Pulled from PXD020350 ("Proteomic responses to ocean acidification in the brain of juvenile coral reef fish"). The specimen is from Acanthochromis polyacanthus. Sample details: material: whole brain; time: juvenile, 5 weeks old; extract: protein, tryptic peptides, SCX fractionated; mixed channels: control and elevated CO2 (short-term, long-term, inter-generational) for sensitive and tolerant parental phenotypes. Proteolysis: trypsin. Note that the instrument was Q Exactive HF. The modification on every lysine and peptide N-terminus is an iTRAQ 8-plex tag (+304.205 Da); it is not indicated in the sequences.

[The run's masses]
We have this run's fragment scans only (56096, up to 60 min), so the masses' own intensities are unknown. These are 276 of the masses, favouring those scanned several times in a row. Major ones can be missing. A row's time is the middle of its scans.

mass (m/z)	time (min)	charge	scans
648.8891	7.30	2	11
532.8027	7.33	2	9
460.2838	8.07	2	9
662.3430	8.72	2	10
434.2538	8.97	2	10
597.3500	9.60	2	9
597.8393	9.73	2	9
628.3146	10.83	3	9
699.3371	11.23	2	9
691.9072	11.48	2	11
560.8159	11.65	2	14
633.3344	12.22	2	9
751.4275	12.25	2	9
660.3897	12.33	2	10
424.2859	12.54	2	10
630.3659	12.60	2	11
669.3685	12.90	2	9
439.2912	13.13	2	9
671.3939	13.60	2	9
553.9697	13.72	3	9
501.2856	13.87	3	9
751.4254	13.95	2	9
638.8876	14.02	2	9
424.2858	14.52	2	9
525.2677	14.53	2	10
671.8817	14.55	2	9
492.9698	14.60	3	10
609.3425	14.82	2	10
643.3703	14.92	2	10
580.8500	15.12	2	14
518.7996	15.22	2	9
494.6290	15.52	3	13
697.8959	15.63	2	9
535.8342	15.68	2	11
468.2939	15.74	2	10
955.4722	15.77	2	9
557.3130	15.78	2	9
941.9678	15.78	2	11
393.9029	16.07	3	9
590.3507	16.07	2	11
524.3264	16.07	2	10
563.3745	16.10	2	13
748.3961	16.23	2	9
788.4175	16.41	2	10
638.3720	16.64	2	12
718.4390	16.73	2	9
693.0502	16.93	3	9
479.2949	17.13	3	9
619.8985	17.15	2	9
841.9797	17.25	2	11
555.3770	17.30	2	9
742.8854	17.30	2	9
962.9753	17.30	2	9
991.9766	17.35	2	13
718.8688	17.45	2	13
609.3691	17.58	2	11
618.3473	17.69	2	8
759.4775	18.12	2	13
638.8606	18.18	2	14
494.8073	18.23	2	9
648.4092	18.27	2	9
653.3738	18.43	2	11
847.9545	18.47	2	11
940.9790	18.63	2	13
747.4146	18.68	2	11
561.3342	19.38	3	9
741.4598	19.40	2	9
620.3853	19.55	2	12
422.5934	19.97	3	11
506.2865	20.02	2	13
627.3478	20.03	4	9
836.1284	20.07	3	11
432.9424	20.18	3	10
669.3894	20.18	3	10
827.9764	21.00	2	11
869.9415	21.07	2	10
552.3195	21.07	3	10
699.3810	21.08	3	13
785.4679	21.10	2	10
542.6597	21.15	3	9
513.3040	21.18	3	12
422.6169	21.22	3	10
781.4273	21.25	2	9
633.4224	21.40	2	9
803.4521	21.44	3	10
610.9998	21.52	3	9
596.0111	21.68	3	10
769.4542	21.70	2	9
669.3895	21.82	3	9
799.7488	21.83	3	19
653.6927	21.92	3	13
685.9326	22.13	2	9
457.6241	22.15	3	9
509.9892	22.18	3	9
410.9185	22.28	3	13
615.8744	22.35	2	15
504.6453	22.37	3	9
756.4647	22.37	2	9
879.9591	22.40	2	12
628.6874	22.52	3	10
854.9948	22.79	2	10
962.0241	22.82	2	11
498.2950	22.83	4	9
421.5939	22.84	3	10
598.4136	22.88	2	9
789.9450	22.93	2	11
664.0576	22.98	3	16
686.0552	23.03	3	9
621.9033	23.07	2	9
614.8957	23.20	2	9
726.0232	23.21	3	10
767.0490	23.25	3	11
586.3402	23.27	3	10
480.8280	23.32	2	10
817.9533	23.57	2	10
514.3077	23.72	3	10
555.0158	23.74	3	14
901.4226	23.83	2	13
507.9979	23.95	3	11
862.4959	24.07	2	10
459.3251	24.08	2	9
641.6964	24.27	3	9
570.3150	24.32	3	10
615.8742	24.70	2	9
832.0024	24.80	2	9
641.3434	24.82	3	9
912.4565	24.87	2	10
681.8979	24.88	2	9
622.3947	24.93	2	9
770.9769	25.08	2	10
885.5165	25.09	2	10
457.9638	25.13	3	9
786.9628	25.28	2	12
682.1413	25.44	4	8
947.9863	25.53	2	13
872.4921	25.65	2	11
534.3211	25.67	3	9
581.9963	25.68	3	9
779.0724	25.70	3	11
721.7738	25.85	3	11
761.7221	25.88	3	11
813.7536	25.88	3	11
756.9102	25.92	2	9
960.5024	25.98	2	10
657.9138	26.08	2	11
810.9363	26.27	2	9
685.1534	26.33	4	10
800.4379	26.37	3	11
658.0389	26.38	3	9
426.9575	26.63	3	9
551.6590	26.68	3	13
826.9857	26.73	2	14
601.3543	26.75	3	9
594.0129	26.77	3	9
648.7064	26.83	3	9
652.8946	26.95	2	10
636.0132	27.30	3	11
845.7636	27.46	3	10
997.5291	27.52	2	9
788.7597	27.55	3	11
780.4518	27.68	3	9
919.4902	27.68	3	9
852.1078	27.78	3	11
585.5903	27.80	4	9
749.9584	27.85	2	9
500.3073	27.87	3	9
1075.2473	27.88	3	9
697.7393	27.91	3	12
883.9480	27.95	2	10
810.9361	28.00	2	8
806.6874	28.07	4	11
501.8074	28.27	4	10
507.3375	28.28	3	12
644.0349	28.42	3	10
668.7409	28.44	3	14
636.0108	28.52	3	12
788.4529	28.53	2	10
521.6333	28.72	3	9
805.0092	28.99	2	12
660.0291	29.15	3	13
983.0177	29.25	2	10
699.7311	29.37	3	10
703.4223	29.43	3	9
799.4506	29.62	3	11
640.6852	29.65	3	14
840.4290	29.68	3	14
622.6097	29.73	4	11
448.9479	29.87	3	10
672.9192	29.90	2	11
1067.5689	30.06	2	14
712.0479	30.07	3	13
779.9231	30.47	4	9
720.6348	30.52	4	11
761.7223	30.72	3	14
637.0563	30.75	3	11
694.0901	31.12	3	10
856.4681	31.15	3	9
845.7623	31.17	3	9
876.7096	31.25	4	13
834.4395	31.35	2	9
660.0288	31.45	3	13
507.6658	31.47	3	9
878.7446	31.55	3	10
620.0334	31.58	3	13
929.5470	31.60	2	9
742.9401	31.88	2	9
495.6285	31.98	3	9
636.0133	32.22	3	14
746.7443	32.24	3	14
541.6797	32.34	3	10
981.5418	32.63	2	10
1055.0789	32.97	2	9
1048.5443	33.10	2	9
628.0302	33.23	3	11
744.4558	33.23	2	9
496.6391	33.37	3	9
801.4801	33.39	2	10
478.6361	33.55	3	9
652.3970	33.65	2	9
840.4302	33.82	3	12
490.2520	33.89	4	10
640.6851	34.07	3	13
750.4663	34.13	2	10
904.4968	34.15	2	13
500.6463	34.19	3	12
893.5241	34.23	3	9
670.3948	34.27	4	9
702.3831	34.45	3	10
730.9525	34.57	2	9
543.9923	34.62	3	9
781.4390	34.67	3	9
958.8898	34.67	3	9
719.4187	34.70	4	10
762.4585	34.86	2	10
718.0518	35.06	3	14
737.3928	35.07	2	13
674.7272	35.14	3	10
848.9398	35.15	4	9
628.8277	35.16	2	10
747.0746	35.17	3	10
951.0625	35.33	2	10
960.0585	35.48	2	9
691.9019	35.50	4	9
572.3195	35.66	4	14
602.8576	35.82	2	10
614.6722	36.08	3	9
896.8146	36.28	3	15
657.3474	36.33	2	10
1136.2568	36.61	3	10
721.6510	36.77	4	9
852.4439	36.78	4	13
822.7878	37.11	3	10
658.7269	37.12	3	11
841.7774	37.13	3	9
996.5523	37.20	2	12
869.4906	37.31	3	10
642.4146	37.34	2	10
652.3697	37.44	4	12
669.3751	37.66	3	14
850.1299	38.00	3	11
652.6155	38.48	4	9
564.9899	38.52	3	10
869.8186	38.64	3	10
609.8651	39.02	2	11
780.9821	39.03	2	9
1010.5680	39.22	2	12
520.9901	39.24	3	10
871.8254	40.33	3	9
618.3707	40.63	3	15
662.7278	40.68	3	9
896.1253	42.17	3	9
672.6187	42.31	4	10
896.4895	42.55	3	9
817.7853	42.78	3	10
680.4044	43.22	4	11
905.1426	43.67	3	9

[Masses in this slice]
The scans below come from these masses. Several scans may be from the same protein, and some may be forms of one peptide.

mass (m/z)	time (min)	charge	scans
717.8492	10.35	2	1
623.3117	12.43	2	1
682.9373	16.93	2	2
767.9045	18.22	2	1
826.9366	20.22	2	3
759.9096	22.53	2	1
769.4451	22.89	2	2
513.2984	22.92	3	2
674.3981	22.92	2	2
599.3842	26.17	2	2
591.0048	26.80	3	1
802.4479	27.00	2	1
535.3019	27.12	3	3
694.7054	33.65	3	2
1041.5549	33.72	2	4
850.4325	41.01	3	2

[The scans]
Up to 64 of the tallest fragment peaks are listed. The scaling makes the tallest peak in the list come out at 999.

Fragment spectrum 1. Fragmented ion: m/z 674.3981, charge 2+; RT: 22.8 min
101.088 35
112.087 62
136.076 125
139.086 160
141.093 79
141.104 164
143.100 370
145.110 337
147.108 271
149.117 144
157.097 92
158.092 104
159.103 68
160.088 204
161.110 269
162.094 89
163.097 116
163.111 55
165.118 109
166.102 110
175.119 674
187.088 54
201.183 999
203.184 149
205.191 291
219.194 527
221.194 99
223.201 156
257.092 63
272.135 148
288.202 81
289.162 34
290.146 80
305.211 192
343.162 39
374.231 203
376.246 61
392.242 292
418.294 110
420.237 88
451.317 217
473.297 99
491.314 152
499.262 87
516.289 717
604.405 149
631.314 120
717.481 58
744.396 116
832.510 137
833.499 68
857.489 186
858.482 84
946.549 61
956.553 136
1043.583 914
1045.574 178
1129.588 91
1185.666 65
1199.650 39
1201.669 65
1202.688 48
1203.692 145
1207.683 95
Likeliest peptide: SVLIDNINR
Estimated probability: 0.99
Could also be: none
Protein: Eukaryotic translation initiation factor 2 subunit 1 (A0A3Q1F9V2)
Labelled peaks: 112.09: R-NH3 immonium | 158.09: y1-NH3 | 175.12: y1 | 272.14: y2-NH3 | 289.16: y2 | 305.21: intact tag | 343.16: internal-IDN | 392.24: b1 | 420.24: y7-H2O++ | 473.30: b2-H2O | 491.31: b2 | 499.26: y4-NH3 | 516.29: y4 | 604.41: b3 | 631.31: y5 | 717.48: b4 | 744.40: y6 | 832.51: b5 | 857.49: y7 | 946.55: b6 | 956.55: y8

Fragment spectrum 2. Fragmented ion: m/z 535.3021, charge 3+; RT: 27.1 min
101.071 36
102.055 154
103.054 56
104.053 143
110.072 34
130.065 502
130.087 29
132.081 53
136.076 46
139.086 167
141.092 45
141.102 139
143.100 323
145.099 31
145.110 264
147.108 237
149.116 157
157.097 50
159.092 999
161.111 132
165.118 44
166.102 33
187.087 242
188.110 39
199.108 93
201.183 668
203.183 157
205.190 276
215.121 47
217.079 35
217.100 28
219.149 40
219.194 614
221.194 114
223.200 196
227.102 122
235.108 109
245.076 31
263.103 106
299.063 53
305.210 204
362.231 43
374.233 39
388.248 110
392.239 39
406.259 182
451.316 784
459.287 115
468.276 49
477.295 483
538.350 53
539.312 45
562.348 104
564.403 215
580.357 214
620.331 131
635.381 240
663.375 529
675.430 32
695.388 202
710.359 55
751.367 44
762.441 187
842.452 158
Likeliest peptide: TAWVFDEK
Estimated probability: 0.99
Could also be: none
Protein: Eukaryotic translation initiation factor 2 subunit 1 (A0A3Q1F9V2)
Labelled peaks: 102.06: E immonium | 159.09: W immonium | 305.21: intact tag | 406.26: b1 | 451.32: y1 | 459.29: b2-H2O | 477.30: b2 | 562.35: y2-H2O | 580.36: y2 | 635.38: a3 | 663.38: b3 | 695.39: y3 | 762.44: b4 | 842.45: y4

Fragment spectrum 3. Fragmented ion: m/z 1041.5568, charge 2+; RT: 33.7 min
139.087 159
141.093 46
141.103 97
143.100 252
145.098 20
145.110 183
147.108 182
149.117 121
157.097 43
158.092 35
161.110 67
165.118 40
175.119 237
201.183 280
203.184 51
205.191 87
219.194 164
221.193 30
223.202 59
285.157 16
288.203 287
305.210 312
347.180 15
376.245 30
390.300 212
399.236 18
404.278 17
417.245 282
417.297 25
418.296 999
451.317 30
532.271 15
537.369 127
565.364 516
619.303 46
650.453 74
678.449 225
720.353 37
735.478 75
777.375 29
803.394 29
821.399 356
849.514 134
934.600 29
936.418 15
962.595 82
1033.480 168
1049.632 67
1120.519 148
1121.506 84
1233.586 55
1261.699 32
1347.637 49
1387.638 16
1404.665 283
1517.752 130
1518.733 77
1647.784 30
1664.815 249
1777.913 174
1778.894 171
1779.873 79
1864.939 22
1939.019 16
Likeliest peptide: IFIGNLSPDTTSDELR
Estimated probability: 0.99
Could also be: none
Protein: RNA binding motif protein 4.1 (A0A3Q1F1R4)
Labelled peaks: 158.09: y1-NH3 | 175.12: y1 | 285.16: internal-IGN | 288.20: y2 | 305.21: intact tag | 390.30: a1 | 399.24: y3-H2O | 417.25: y3 | 418.30: b1 | 532.27: y4 | 537.37: a2 | 565.36: b2 | 619.30: y5 | 650.45: a3 | 678.45: b3 | 720.35: y6 | 735.48: b4 | 803.39: y7-H2O | 821.40: y7 | 849.51: b5 | 934.60: a6 | 936.42: y8 | 962.60: b6 | 1033.48: y9 | 1049.63: b7 | 1120.52: y10 | 1233.59: y11 | 1261.70: b9 | 1347.64: y12 | 1387.64: y13-NH3 | 1404.67: y13 | 1517.75: y14 | 1647.78: y15-NH3 | 1664.82: y15

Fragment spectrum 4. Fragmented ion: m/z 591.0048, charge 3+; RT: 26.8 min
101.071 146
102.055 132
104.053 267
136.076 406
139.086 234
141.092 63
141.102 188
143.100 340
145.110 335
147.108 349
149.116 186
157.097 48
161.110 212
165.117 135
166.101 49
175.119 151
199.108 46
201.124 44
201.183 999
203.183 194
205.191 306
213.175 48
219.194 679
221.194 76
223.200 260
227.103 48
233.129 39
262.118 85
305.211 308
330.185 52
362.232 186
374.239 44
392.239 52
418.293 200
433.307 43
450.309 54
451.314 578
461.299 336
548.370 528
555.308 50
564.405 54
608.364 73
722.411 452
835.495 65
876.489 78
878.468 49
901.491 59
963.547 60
Likeliest peptide: GVFNIQMEPK
Estimated probability: 0.99
Could also be: none
Protein: Eukaryotic translation initiation factor 2 subunit 1 (A0A3Q1F9V2)
Labelled peaks: 101.07: Q immonium | 102.06: E immonium | 104.05: M immonium | 305.21: intact tag | 362.23: b1 | 433.31: a2 | 451.31: y1 | 461.30: b2 | 548.37: y2 | 608.36: b3 | 722.41: b4 | 835.50: b5 | 963.55: b6

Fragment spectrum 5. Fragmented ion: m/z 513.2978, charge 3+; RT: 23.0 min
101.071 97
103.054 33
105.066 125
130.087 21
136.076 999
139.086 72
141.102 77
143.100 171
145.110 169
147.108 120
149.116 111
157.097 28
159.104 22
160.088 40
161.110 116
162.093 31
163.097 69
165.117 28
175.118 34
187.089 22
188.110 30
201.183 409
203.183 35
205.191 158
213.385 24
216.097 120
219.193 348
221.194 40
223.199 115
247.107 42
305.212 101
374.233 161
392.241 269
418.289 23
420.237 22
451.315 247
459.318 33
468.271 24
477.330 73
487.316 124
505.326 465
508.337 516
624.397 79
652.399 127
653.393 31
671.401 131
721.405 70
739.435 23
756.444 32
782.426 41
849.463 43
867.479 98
Likeliest peptide: SLFSQYGK
Estimated probability: 0.99
Could also be: none
Protein: RNA binding motif protein 4.1 (A0A3Q1F1R4)
Labelled peaks: 101.07: Q immonium | 136.08: Y immonium | 216.10: internal-SQ | 305.21: intact tag | 392.24: b1 | 451.32: y1 | 477.33: a2 | 487.32: b2-H2O | 505.33: b2 | 508.34: y2 | 624.40: a3 | 652.40: b3 | 653.39: y3-H2O | 671.40: y3 | 721.41: b4-H2O | 739.44: b4 | 782.43: y4-NH3 | 849.46: b5-H2O | 867.48: b5

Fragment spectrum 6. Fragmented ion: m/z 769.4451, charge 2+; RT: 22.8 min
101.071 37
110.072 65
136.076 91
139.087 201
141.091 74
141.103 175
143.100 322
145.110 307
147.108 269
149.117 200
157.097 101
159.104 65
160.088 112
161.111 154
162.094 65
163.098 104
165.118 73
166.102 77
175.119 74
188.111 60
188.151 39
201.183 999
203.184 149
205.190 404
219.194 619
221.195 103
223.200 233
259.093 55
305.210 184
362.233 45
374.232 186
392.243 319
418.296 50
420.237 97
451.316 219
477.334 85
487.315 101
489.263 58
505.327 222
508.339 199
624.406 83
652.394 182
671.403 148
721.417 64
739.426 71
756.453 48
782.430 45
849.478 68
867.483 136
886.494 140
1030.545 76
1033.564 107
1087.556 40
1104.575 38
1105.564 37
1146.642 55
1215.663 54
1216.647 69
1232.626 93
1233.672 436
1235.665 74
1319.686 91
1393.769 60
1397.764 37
Same neutral mass as scan 5, in a different charge state and at about the same time. Recurring here: scan 5's b1, b2, b3, b4, b5, y1, y2 and y3.
Likeliest peptide: SLFSQYGK
Estimated probability: 0.99
Could also be: none
Protein: RNA binding motif protein 4.1 (A0A3Q1F1R4)
Labelled peaks: 101.07: Q immonium | 136.08: Y immonium | 305.21: intact tag | 392.24: b1 | 451.32: y1 | 477.33: a2 | 487.32: b2-H2O | 505.33: b2 | 508.34: y2 | 624.41: a3 | 652.39: b3 | 671.40: y3 | 721.42: b4-H2O | 739.43: b4 | 782.43: y4-NH3 | 849.48: b5-H2O | 867.48: b5 | 886.49: y5 | 1030.55: b6 | 1033.56: y6 | 1146.64: y7

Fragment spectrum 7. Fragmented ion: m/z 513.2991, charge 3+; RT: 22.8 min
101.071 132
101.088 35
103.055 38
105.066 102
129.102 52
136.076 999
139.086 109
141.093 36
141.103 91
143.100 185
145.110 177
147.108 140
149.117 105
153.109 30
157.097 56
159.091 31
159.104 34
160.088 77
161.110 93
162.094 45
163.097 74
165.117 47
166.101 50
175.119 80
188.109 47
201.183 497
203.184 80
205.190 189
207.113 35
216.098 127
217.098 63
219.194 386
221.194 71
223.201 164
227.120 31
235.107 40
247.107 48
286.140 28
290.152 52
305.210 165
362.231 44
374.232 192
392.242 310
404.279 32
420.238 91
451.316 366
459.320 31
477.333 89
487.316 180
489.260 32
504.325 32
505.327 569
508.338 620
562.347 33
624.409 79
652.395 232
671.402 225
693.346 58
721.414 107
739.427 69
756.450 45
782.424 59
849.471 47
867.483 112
The same neutral mass as scan 6, in a different charge state and at about the same time. Recurring here: scan 6's b1, b2, b3, b4, b5, y1, y2 and y3.
Likeliest peptide: SLFSQYGK
Estimated probability: 0.99
Could also be: none
Protein: RNA binding motif protein 4.1 (A0A3Q1F1R4)
Labelled peaks: 101.07: Q immonium | 136.08: Y immonium | 207.11: internal-FS-CO | 216.10: internal-SQ | 217.10: internal-FS-H2O | 235.11: internal-FS | 305.21: intact tag | 392.24: b1 | 451.32: y1 | 477.33: a2 | 487.32: b2-H2O | 505.33: b2 | 508.34: y2 | 652.40: b3 | 671.40: y3 | 721.41: b4-H2O | 739.43: b4 | 782.42: y4-NH3 | 849.47: b5-H2O | 867.48: b5

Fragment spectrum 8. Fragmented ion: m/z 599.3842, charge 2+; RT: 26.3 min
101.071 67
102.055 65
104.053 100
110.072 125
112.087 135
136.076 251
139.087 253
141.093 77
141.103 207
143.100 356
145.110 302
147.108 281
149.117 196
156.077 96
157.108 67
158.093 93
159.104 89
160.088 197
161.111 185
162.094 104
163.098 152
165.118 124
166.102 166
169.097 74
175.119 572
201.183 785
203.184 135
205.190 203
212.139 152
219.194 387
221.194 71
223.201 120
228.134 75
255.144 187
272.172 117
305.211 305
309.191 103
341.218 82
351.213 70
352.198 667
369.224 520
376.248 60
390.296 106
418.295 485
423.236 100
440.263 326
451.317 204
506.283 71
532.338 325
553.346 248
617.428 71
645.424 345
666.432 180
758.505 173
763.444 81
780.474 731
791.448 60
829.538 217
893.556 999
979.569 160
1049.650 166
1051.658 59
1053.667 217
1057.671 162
Likeliest peptide: INLIAPPR
Estimated probability: 0.99
Could also be: none
Protein: Eukaryotic translation initiation factor 2 subunit 1 (A0A3Q1F9V2)
Labelled peaks: 112.09: R-NH3 immonium | 157.11: y1-H2O | 158.09: y1-NH3 | 175.12: y1 | 255.14: y2-NH3 | 272.17: y2 | 305.21: intact tag | 341.22: internal-NLI | 351.21: y3-H2O | 352.20: y3-NH3 | 369.22: y3 | 390.30: a1 | 418.30: b1 | 423.24: y4-NH3 | 440.26: y4 | 532.34: b2 | 553.35: y5 | 617.43: a3 | 645.42: b3 | 666.43: y6 | 758.51: b4 | 763.44: y7-NH3 | 780.47: y7 | 829.54: b5

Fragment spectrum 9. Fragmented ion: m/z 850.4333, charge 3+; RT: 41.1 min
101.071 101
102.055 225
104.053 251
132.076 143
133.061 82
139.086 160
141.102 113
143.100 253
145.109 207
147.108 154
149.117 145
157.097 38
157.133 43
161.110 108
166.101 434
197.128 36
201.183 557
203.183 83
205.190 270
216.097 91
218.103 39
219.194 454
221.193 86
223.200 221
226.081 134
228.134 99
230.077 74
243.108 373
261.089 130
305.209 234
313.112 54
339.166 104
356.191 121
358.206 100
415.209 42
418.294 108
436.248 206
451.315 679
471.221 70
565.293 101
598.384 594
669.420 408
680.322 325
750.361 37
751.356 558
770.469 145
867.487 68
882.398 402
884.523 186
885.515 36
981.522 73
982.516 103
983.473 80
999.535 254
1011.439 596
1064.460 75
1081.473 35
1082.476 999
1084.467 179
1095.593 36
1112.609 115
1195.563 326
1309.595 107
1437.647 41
Likeliest peptide: MEDAMEAINQLDNTAFK
Estimated probability: 0.99
Could also be: none
Protein: RNA binding motif protein 4.1 (A0A3Q1F1R4)
Labelled peaks: 101.07: Q immonium | 102.06: E immonium | 104.05: M immonium | 216.10: internal-NT | 228.13: internal-IN | 230.08: internal-DN | 243.11: internal-NQ | 261.09: internal-ME | 305.21: intact tag | 356.19: internal-INQ | 436.25: b1 | 451.32: y1 | 471.22: internal-NQLD | 565.29: b2 | 598.38: y2 | 669.42: y3 | 680.32: b3 | 751.36: b4 | 770.47: y4 | 867.49: y5-NH3 | 882.40: b5 | 981.52: y6-H2O | 982.52: y6-NH3 | 999.54: y6 | 1011.44: b6 | 1064.46: b7-H2O | 1082.48: b7 | 1095.59: y7-NH3 | 1112.61: y7 | 1195.56: b8 | 1309.60: b9 | 1437.65: b10

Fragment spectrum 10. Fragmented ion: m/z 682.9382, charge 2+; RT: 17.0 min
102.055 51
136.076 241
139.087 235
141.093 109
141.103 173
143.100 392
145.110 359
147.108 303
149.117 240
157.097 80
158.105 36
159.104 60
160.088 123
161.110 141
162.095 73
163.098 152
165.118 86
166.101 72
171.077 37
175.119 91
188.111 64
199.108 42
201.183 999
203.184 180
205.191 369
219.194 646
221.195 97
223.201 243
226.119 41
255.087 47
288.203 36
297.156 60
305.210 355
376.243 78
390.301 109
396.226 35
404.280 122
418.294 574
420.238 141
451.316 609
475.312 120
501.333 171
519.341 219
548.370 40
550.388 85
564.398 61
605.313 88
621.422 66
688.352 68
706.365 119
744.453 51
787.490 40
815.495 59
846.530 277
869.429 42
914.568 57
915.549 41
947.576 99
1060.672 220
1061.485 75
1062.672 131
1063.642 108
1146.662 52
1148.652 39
Likeliest peptide: LTPQAVK
Estimated probability: 0.99
Could also be: none
Protein: Eukaryotic translation initiation factor 2 subunit 1 (A0A3Q1F9V2)
Labelled peaks: 297.16: internal-PQA | 305.21: intact tag | 390.30: a1 | 418.29: b1 | 451.32: y1 | 501.33: b2-H2O | 519.34: b2 | 550.39: y2 | 621.42: y3 | 744.45: b4 | 787.49: a5 | 815.50: b5 | 846.53: y5 | 914.57: b6 | 947.58: y6

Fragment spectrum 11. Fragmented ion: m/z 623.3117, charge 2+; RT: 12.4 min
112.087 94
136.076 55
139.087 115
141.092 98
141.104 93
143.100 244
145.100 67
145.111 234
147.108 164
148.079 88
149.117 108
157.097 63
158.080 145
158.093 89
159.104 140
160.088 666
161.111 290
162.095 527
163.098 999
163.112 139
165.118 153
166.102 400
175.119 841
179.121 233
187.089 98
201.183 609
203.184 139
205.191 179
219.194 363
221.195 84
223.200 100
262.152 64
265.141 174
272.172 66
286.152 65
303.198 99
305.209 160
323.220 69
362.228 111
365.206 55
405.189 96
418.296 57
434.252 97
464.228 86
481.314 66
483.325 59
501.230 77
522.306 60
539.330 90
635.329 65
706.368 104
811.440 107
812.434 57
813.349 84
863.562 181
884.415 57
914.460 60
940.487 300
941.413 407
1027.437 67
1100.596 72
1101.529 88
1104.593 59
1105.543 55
Likeliest peptide: GAGYESAMR
Estimated probability: 0.55
Could also be: none
Protein: RNA binding motif protein 4.1 (A0A3Q1F1R4), if the peptide is right
Labelled peaks: 112.09: R-NH3 immonium | 136.08: Y immonium | 158.09: y1-NH3 | 175.12: y1 | 362.23: b1 | 464.23: y4 | 813.35: y7

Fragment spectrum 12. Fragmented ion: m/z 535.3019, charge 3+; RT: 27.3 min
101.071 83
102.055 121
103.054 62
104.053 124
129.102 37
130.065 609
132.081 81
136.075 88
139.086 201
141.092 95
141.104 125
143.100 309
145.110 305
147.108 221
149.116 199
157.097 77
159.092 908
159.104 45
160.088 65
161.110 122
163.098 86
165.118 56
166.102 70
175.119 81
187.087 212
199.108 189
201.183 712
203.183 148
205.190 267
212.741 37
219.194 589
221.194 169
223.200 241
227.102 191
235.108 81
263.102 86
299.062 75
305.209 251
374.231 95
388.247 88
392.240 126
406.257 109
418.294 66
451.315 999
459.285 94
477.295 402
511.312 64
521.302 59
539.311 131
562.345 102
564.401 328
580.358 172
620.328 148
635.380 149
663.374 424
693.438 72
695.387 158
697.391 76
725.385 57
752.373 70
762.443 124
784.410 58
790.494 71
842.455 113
The same precursor as scan 2 and at about the same time. Recurring here: that scan's b1, b2, b3, b4, y1, y2, y3 and y4.
Likeliest peptide: TAWVFDEK
Estimated probability: 0.99
Could also be: none
Protein: Eukaryotic translation initiation factor 2 subunit 1 (A0A3Q1F9V2)
Labelled peaks: 102.06: E immonium | 159.09: W immonium | 305.21: intact tag | 406.26: b1 | 451.32: y1 | 459.29: b2-H2O | 477.30: b2 | 562.35: y2-H2O | 580.36: y2 | 635.38: a3 | 663.37: b3 | 695.39: y3 | 762.44: b4 | 842.46: y4

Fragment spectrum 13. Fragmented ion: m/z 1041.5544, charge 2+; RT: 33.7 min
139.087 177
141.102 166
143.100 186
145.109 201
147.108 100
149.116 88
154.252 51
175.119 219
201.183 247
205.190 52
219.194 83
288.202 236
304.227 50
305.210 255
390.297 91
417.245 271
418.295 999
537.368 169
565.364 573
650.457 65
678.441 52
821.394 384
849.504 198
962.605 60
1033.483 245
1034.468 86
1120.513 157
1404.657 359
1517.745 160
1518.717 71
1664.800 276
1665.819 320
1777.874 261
Same precursor as scan 3 and at about the same time. Shared peaks include that scan's y2, y3, y7, y9, y10, y13, y14 and y15.
Likeliest peptide: IFIGNLSPDTTSDELR
Estimated probability: 0.99
Could also be: none
Protein: RNA binding motif protein 4.1 (A0A3Q1F1R4)
Labelled peaks: 175.12: y1 | 288.20: y2 | 305.21: intact tag | 390.30: a1 | 417.25: y3 | 418.30: b1 | 537.37: a2 | 565.36: b2 | 650.46: a3 | 678.44: b3 | 821.39: y7 | 849.50: b5 | 962.61: b6 | 1033.48: y9 | 1120.51: y10 | 1404.66: y13 | 1517.75: y14 | 1664.80: y15 | 1777.87: b14-NH3

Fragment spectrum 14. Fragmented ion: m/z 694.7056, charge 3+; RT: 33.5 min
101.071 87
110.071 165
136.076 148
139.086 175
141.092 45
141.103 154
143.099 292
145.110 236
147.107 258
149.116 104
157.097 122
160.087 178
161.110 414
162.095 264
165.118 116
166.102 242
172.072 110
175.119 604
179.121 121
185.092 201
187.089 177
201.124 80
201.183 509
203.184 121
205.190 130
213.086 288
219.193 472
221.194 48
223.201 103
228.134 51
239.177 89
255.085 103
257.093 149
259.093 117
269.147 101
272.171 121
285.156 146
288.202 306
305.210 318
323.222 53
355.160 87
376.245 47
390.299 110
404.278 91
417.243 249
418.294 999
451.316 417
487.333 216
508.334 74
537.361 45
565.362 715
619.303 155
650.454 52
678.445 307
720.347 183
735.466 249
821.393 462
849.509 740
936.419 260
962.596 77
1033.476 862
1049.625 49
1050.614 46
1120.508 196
The same neutral mass as scan 13, in a different charge state and at about the same time. The peaks in common include scan 13's b5, b6, y1, y2, y3, y7, y9 and y10.
Likeliest peptide: IFIGNLSPDTTSDELR
Estimated probability: 0.99
Could also be: none
Protein: RNA binding motif protein 4.1 (A0A3Q1F1R4)
Labelled peaks: 157.10: internal-SP-CO | 172.07: internal-GN | 175.12: y1 | 185.09: internal-SP | 201.12: internal-LS | 213.09: internal-PD | 228.13: internal-NL | 285.16: internal-IGN | 288.20: y2 | 305.21: intact tag | 390.30: a1 | 417.24: y3 | 418.29: b1 | 537.36: a2 | 565.36: b2 | 619.30: y5 | 650.45: a3 | 678.45: b3 | 720.35: y6 | 735.47: b4 | 821.39: y7 | 849.51: b5 | 936.42: y8 | 962.60: b6 | 1033.48: y9 | 1049.63: b7 | 1120.51: y10

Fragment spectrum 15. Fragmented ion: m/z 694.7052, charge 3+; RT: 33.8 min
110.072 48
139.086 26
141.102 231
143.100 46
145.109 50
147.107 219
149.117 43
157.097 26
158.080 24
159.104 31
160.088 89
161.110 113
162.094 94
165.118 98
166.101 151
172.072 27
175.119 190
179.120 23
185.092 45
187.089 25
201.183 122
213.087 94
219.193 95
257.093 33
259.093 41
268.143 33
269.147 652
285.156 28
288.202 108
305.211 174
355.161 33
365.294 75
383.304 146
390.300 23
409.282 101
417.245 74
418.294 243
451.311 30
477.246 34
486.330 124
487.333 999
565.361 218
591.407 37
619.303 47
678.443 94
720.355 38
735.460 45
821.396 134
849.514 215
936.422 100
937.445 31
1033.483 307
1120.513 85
Same neutral mass as scan 13, in a different charge state and at about the same time. The peaks in common include that scan's b3, b5, y1, y2, y3, y7, y9 and y10.
Likeliest peptide: IFIGNLSPDTTSDELR
Estimated probability: 0.99
Could also be: none
Protein: RNA binding motif protein 4.1 (A0A3Q1F1R4)
Labelled peaks: 175.12: y1 | 285.16: internal-IGN | 288.20: y2 | 305.21: intact tag | 390.30: a1 | 417.25: y3 | 418.29: b1 | 565.36: b2 | 619.30: y5 | 678.44: b3 | 720.36: y6 | 735.46: b4 | 821.40: y7 | 849.51: b5 | 936.42: y8 | 1033.48: y9 | 1120.51: y10

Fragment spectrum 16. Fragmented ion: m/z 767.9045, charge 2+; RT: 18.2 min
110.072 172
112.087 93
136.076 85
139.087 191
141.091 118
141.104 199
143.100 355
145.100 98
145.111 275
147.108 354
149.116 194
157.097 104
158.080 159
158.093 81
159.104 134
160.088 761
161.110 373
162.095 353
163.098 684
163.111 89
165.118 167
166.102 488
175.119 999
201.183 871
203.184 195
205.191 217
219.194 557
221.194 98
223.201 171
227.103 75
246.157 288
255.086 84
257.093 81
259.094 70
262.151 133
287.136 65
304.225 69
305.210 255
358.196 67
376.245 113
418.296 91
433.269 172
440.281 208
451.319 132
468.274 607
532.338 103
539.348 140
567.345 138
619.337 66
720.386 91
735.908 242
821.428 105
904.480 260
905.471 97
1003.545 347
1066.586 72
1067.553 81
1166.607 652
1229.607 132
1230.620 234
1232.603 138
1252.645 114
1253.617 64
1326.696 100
Likeliest peptide: YVM[+15.9949]TTTTLER
Estimated probability: 0.99
Could also be: none
Protein: Eukaryotic translation initiation factor 2 subunit 1 (A0A3Q1F9V2)
Labelled peaks: 112.09: R-NH3 immonium | 136.08: Y immonium | 158.09: y1-NH3 | 175.12: y1 | 287.14: y2-NH3 | 305.21: intact tag | 440.28: a1 | 468.27: b1 | 539.35: a2 | 567.35: b2 | 619.34: y5 | 720.39: y6 | 735.91: p-CH4SO++ | 821.43: y7 | 1003.55: y9-CH4SO | 1067.55: y9

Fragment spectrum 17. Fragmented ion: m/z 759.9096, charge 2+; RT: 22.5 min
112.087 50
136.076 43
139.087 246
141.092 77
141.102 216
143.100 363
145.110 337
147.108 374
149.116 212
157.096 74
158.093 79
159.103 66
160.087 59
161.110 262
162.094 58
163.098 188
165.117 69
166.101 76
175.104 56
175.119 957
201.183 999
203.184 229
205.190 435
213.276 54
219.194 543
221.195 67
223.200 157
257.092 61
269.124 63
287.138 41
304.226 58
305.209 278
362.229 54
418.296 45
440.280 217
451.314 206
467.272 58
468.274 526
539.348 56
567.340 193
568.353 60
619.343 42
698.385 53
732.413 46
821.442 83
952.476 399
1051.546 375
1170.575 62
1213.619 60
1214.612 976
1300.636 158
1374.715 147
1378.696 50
Compared with scan 16, the neutral mass is about 15.99 Da lighter. Recurring here: that scan's b1, b2, y1, y5 and y7. Shifted by that mass: scan 16's y9 to 1051.55.
Likeliest peptide: YVMTTTTLER
Estimated probability: 0.99
Could also be: none
Protein: Eukaryotic translation initiation factor 2 subunit 1 (A0A3Q1F9V2)
Labelled peaks: 112.09: R-NH3 immonium | 136.08: Y immonium | 158.09: y1-NH3 | 175.12: y1 | 287.14: y2-NH3 | 440.28: a1 | 468.27: b1 | 539.35: a2 | 567.34: b2 | 619.34: y5 | 698.39: b3 | 821.44: y7 | 952.48: y8 | 1051.55: y9

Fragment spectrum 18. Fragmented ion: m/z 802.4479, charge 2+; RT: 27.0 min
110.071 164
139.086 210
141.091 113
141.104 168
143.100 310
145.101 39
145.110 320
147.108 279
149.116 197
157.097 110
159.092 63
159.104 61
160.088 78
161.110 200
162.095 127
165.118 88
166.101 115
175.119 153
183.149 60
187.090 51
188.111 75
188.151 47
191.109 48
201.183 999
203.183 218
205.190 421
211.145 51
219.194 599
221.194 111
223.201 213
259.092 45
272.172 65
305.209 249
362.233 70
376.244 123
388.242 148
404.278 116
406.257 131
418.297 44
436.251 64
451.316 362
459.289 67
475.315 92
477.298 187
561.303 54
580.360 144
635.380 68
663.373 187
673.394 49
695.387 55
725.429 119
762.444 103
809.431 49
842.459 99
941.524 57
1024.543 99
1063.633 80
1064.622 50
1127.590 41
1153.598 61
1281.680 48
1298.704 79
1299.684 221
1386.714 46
The same neutral mass as scan 12, in a different charge state and at about the same time. Shared peaks include that scan's b1, b2, b3, b4, y1, y2, y3 and y4.
Likeliest peptide: TAWVFDEK
Estimated probability: 0.99
Could also be: none
Protein: Eukaryotic translation initiation factor 2 subunit 1 (A0A3Q1F9V2)
Labelled peaks: 159.09: W immonium | 406.26: b1 | 451.32: y1 | 459.29: b2-H2O | 477.30: b2 | 580.36: y2 | 635.38: a3 | 663.37: b3 | 695.39: y3 | 762.44: b4 | 842.46: y4 | 941.52: y5 | 1024.54: b6 | 1127.59: y6 | 1153.60: b7

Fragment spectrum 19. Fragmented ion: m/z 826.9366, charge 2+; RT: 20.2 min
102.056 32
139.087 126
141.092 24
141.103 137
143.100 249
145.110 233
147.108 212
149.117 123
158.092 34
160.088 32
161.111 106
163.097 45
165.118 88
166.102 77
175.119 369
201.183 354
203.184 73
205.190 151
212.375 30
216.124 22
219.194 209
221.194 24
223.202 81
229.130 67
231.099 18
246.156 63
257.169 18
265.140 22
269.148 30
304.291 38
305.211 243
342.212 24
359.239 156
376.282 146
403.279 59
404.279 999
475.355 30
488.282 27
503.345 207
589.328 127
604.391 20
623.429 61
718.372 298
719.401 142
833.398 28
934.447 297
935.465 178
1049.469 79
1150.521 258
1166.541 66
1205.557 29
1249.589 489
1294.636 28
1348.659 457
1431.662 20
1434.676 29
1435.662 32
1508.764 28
Likeliest peptide: VVTDTDETELAR
Estimated probability: 0.99
Could also be: none
Protein: Eukaryotic translation initiation factor 2 subunit 1 (A0A3Q1F9V2)
Labelled peaks: 102.06: E immonium | 158.09: y1-NH3 | 175.12: y1 | 229.13: y2-NH3 | 231.10: internal-ET | 246.16: y2 | 305.21: intact tag | 342.21: y3-NH3 | 359.24: y3 | 376.28: a1 | 404.28: b1 | 475.36: a2 | 488.28: y4 | 503.35: b2 | 589.33: y5 | 604.39: b3 | 718.37: y6 | 833.40: y7 | 934.45: y8 | 1049.47: y9 | 1150.52: y10 | 1249.59: y11 | 1294.64: b9

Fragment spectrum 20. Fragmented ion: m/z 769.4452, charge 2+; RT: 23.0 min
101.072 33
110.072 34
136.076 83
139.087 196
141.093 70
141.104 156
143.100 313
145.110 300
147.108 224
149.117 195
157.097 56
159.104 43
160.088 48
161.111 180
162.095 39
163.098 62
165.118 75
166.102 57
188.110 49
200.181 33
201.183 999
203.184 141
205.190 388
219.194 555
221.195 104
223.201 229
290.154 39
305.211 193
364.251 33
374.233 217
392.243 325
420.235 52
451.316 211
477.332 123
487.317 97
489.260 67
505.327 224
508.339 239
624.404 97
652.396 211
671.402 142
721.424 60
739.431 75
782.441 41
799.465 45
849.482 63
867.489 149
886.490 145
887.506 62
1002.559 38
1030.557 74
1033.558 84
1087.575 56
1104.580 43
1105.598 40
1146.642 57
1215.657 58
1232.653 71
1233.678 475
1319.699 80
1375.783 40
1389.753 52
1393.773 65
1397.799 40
Same precursor as scan 6 and at about the same time. The peaks in common include scan 6's b5, b6, y1, y2, y3, y5, y6 and y7.
Likeliest peptide: SLFSQYGK
Estimated probability: 0.99
Could also be: none
Protein: RNA binding motif protein 4.1 (A0A3Q1F1R4)
Labelled peaks: 101.07: Q immonium | 136.08: Y immonium | 305.21: intact tag | 364.25: a1 | 392.24: b1 | 451.32: y1 | 477.33: a2 | 487.32: b2-H2O | 505.33: b2 | 508.34: y2 | 624.40: a3 | 652.40: b3 | 671.40: y3 | 721.42: b4-H2O | 739.43: b4 | 782.44: y4-NH3 | 799.47: y4 | 849.48: b5-H2O | 867.49: b5 | 886.49: y5 | 1002.56: a6 | 1030.56: b6 | 1033.56: y6 | 1087.58: b7 | 1146.64: y7

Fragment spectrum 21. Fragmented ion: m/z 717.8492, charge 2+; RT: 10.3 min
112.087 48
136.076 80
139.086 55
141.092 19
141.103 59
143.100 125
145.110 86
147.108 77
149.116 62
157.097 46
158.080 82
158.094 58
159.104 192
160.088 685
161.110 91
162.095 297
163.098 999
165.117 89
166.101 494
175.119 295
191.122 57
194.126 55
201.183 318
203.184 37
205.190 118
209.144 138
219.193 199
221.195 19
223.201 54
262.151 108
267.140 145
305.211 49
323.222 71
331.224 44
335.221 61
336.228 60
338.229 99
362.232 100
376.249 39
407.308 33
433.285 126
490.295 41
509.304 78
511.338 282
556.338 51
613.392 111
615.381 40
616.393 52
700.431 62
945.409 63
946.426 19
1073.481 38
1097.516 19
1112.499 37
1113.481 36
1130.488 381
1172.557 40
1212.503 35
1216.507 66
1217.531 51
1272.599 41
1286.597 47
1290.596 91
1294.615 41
Likeliest peptide: GQSSSSMAGYR
Estimated probability: 0.90
Could also be: none
Protein: RNA binding motif protein 4.1 (A0A3Q1F1R4)
Labelled peaks: 112.09: R-NH3 immonium | 136.08: Y immonium | 158.09: y1-NH3 | 175.12: y1 | 305.21: intact tag | 362.23: b1 | 490.30: b2 | 945.41: y9 | 1073.48: y10 | 1097.52: b9

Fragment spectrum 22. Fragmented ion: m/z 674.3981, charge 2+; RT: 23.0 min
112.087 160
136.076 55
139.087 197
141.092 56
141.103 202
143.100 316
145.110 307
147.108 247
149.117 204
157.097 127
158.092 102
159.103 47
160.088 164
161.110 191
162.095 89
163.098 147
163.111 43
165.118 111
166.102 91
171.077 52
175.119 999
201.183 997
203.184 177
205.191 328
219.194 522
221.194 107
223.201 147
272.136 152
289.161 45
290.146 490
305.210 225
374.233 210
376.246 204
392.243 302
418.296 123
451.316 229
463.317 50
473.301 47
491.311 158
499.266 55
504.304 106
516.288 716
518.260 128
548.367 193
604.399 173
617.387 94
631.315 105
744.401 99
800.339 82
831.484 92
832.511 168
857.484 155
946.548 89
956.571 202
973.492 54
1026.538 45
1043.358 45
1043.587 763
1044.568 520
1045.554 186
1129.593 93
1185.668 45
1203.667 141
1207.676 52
Same precursor as scan 1 and at about the same time. The peaks in common include that scan's b6, y1, y2, y4, y5, y6, y7 and y8.
Likeliest peptide: SVLIDNINR
Estimated probability: 0.99
Could also be: none
Protein: Eukaryotic translation initiation factor 2 subunit 1 (A0A3Q1F9V2)
Labelled peaks: 112.09: R-NH3 immonium | 158.09: y1-NH3 | 175.12: y1 | 272.14: y2-NH3 | 289.16: y2 | 305.21: intact tag | 392.24: b1 | 463.32: a2 | 473.30: b2-H2O | 491.31: b2 | 499.27: y4-NH3 | 516.29: y4 | 604.40: b3 | 631.32: y5 | 744.40: y6 | 832.51: b5 | 857.48: y7 | 946.55: b6 | 956.57: y8

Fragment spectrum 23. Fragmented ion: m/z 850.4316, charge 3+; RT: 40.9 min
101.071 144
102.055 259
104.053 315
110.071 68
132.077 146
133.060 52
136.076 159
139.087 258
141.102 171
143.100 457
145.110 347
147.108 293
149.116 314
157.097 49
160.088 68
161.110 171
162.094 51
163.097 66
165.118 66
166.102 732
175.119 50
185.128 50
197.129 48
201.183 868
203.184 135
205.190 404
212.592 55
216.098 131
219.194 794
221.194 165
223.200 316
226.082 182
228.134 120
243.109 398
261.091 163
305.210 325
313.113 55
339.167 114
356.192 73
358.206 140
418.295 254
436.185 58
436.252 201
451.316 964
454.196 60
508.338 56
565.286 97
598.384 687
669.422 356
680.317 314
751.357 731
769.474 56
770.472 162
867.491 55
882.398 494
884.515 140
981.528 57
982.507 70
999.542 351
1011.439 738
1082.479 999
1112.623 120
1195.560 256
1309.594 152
Same precursor as scan 9 and at about the same time. Shared peaks include scan 9's b8, b9, y1, y2, y3, y4, y6 and y7.
Likeliest peptide: MEDAMEAINQLDNTAFK
Estimated probability: 0.99
Could also be: none
Protein: RNA binding motif protein 4.1 (A0A3Q1F1R4)
Labelled peaks: 101.07: Q immonium | 102.06: E immonium | 104.05: M immonium | 185.13: internal-AI | 216.10: internal-NT | 228.13: internal-IN | 243.11: internal-NQ | 261.09: internal-ME | 305.21: intact tag | 356.19: internal-INQ | 436.25: b1 | 451.32: y1 | 598.38: y2 | 669.42: y3 | 680.32: b3 | 751.36: b4 | 770.47: y4 | 867.49: y5-NH3 | 882.40: b5 | 884.52: y5 | 981.53: y6-H2O | 982.51: y6-NH3 | 999.54: y6 | 1011.44: b6 | 1082.48: b7 | 1112.62: y7 | 1195.56: b8 | 1309.59: b9

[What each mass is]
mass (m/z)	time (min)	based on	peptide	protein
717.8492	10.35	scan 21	GQSSSSMAGYR	RNA binding motif protein 4.1 (A0A3Q1F1R4)
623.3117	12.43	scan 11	GAGYESAMR (uncertain)	RNA binding motif protein 4.1 (A0A3Q1F1R4), if the peptide is right
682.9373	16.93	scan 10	LTPQAVK	Eukaryotic translation initiation factor 2 subunit 1 (A0A3Q1F9V2)
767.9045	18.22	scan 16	YVM[+15.9949]TTTTLER	Eukaryotic translation initiation factor 2 subunit 1 (A0A3Q1F9V2)
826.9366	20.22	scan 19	VVTDTDETELAR	Eukaryotic translation initiation factor 2 subunit 1 (A0A3Q1F9V2)
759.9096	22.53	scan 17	YVMTTTTLER	Eukaryotic translation initiation factor 2 subunit 1 (A0A3Q1F9V2)
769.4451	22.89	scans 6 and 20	SLFSQYGK	RNA binding motif protein 4.1 (A0A3Q1F1R4)
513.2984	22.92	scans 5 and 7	SLFSQYGK	RNA binding motif protein 4.1 (A0A3Q1F1R4)
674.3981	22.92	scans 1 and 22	SVLIDNINR	Eukaryotic translation initiation factor 2 subunit 1 (A0A3Q1F9V2)
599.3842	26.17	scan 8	INLIAPPR	Eukaryotic translation initiation factor 2 subunit 1 (A0A3Q1F9V2)
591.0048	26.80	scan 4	GVFNIQMEPK	Eukaryotic translation initiation factor 2 subunit 1 (A0A3Q1F9V2)
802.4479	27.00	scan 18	TAWVFDEK	Eukaryotic translation initiation factor 2 subunit 1 (A0A3Q1F9V2)
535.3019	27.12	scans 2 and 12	TAWVFDEK	Eukaryotic translation initiation factor 2 subunit 1 (A0A3Q1F9V2)
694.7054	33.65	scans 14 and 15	IFIGNLSPDTTSDELR	RNA binding motif protein 4.1 (A0A3Q1F1R4)
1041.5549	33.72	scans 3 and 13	IFIGNLSPDTTSDELR	RNA binding motif protein 4.1 (A0A3Q1F1R4)
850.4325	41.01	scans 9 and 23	MEDAMEAINQLDNTAFK	RNA binding motif protein 4.1 (A0A3Q1F1R4)

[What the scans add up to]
- Scans 1, 2, 4, 8, 10, 12, 16, 17, 18, 19 and 22: 7 peptides of Eukaryotic translation initiation factor 2 subunit 1 (A0A3Q1F9V2). These scans cover residues 134-141, 174-182, 184-190, 227-244 and 267-288 of its 315 residues.
- Scans 3, 5, 6, 7, 9, 13, 14, 15, 20, 21 and 23: 4 peptides of RNA binding motif protein 4.1 (A0A3Q1F1R4). These scans cover residues 4-27, 119-135 and 229-239 of its 420 residues. Scan 11 may belong here too.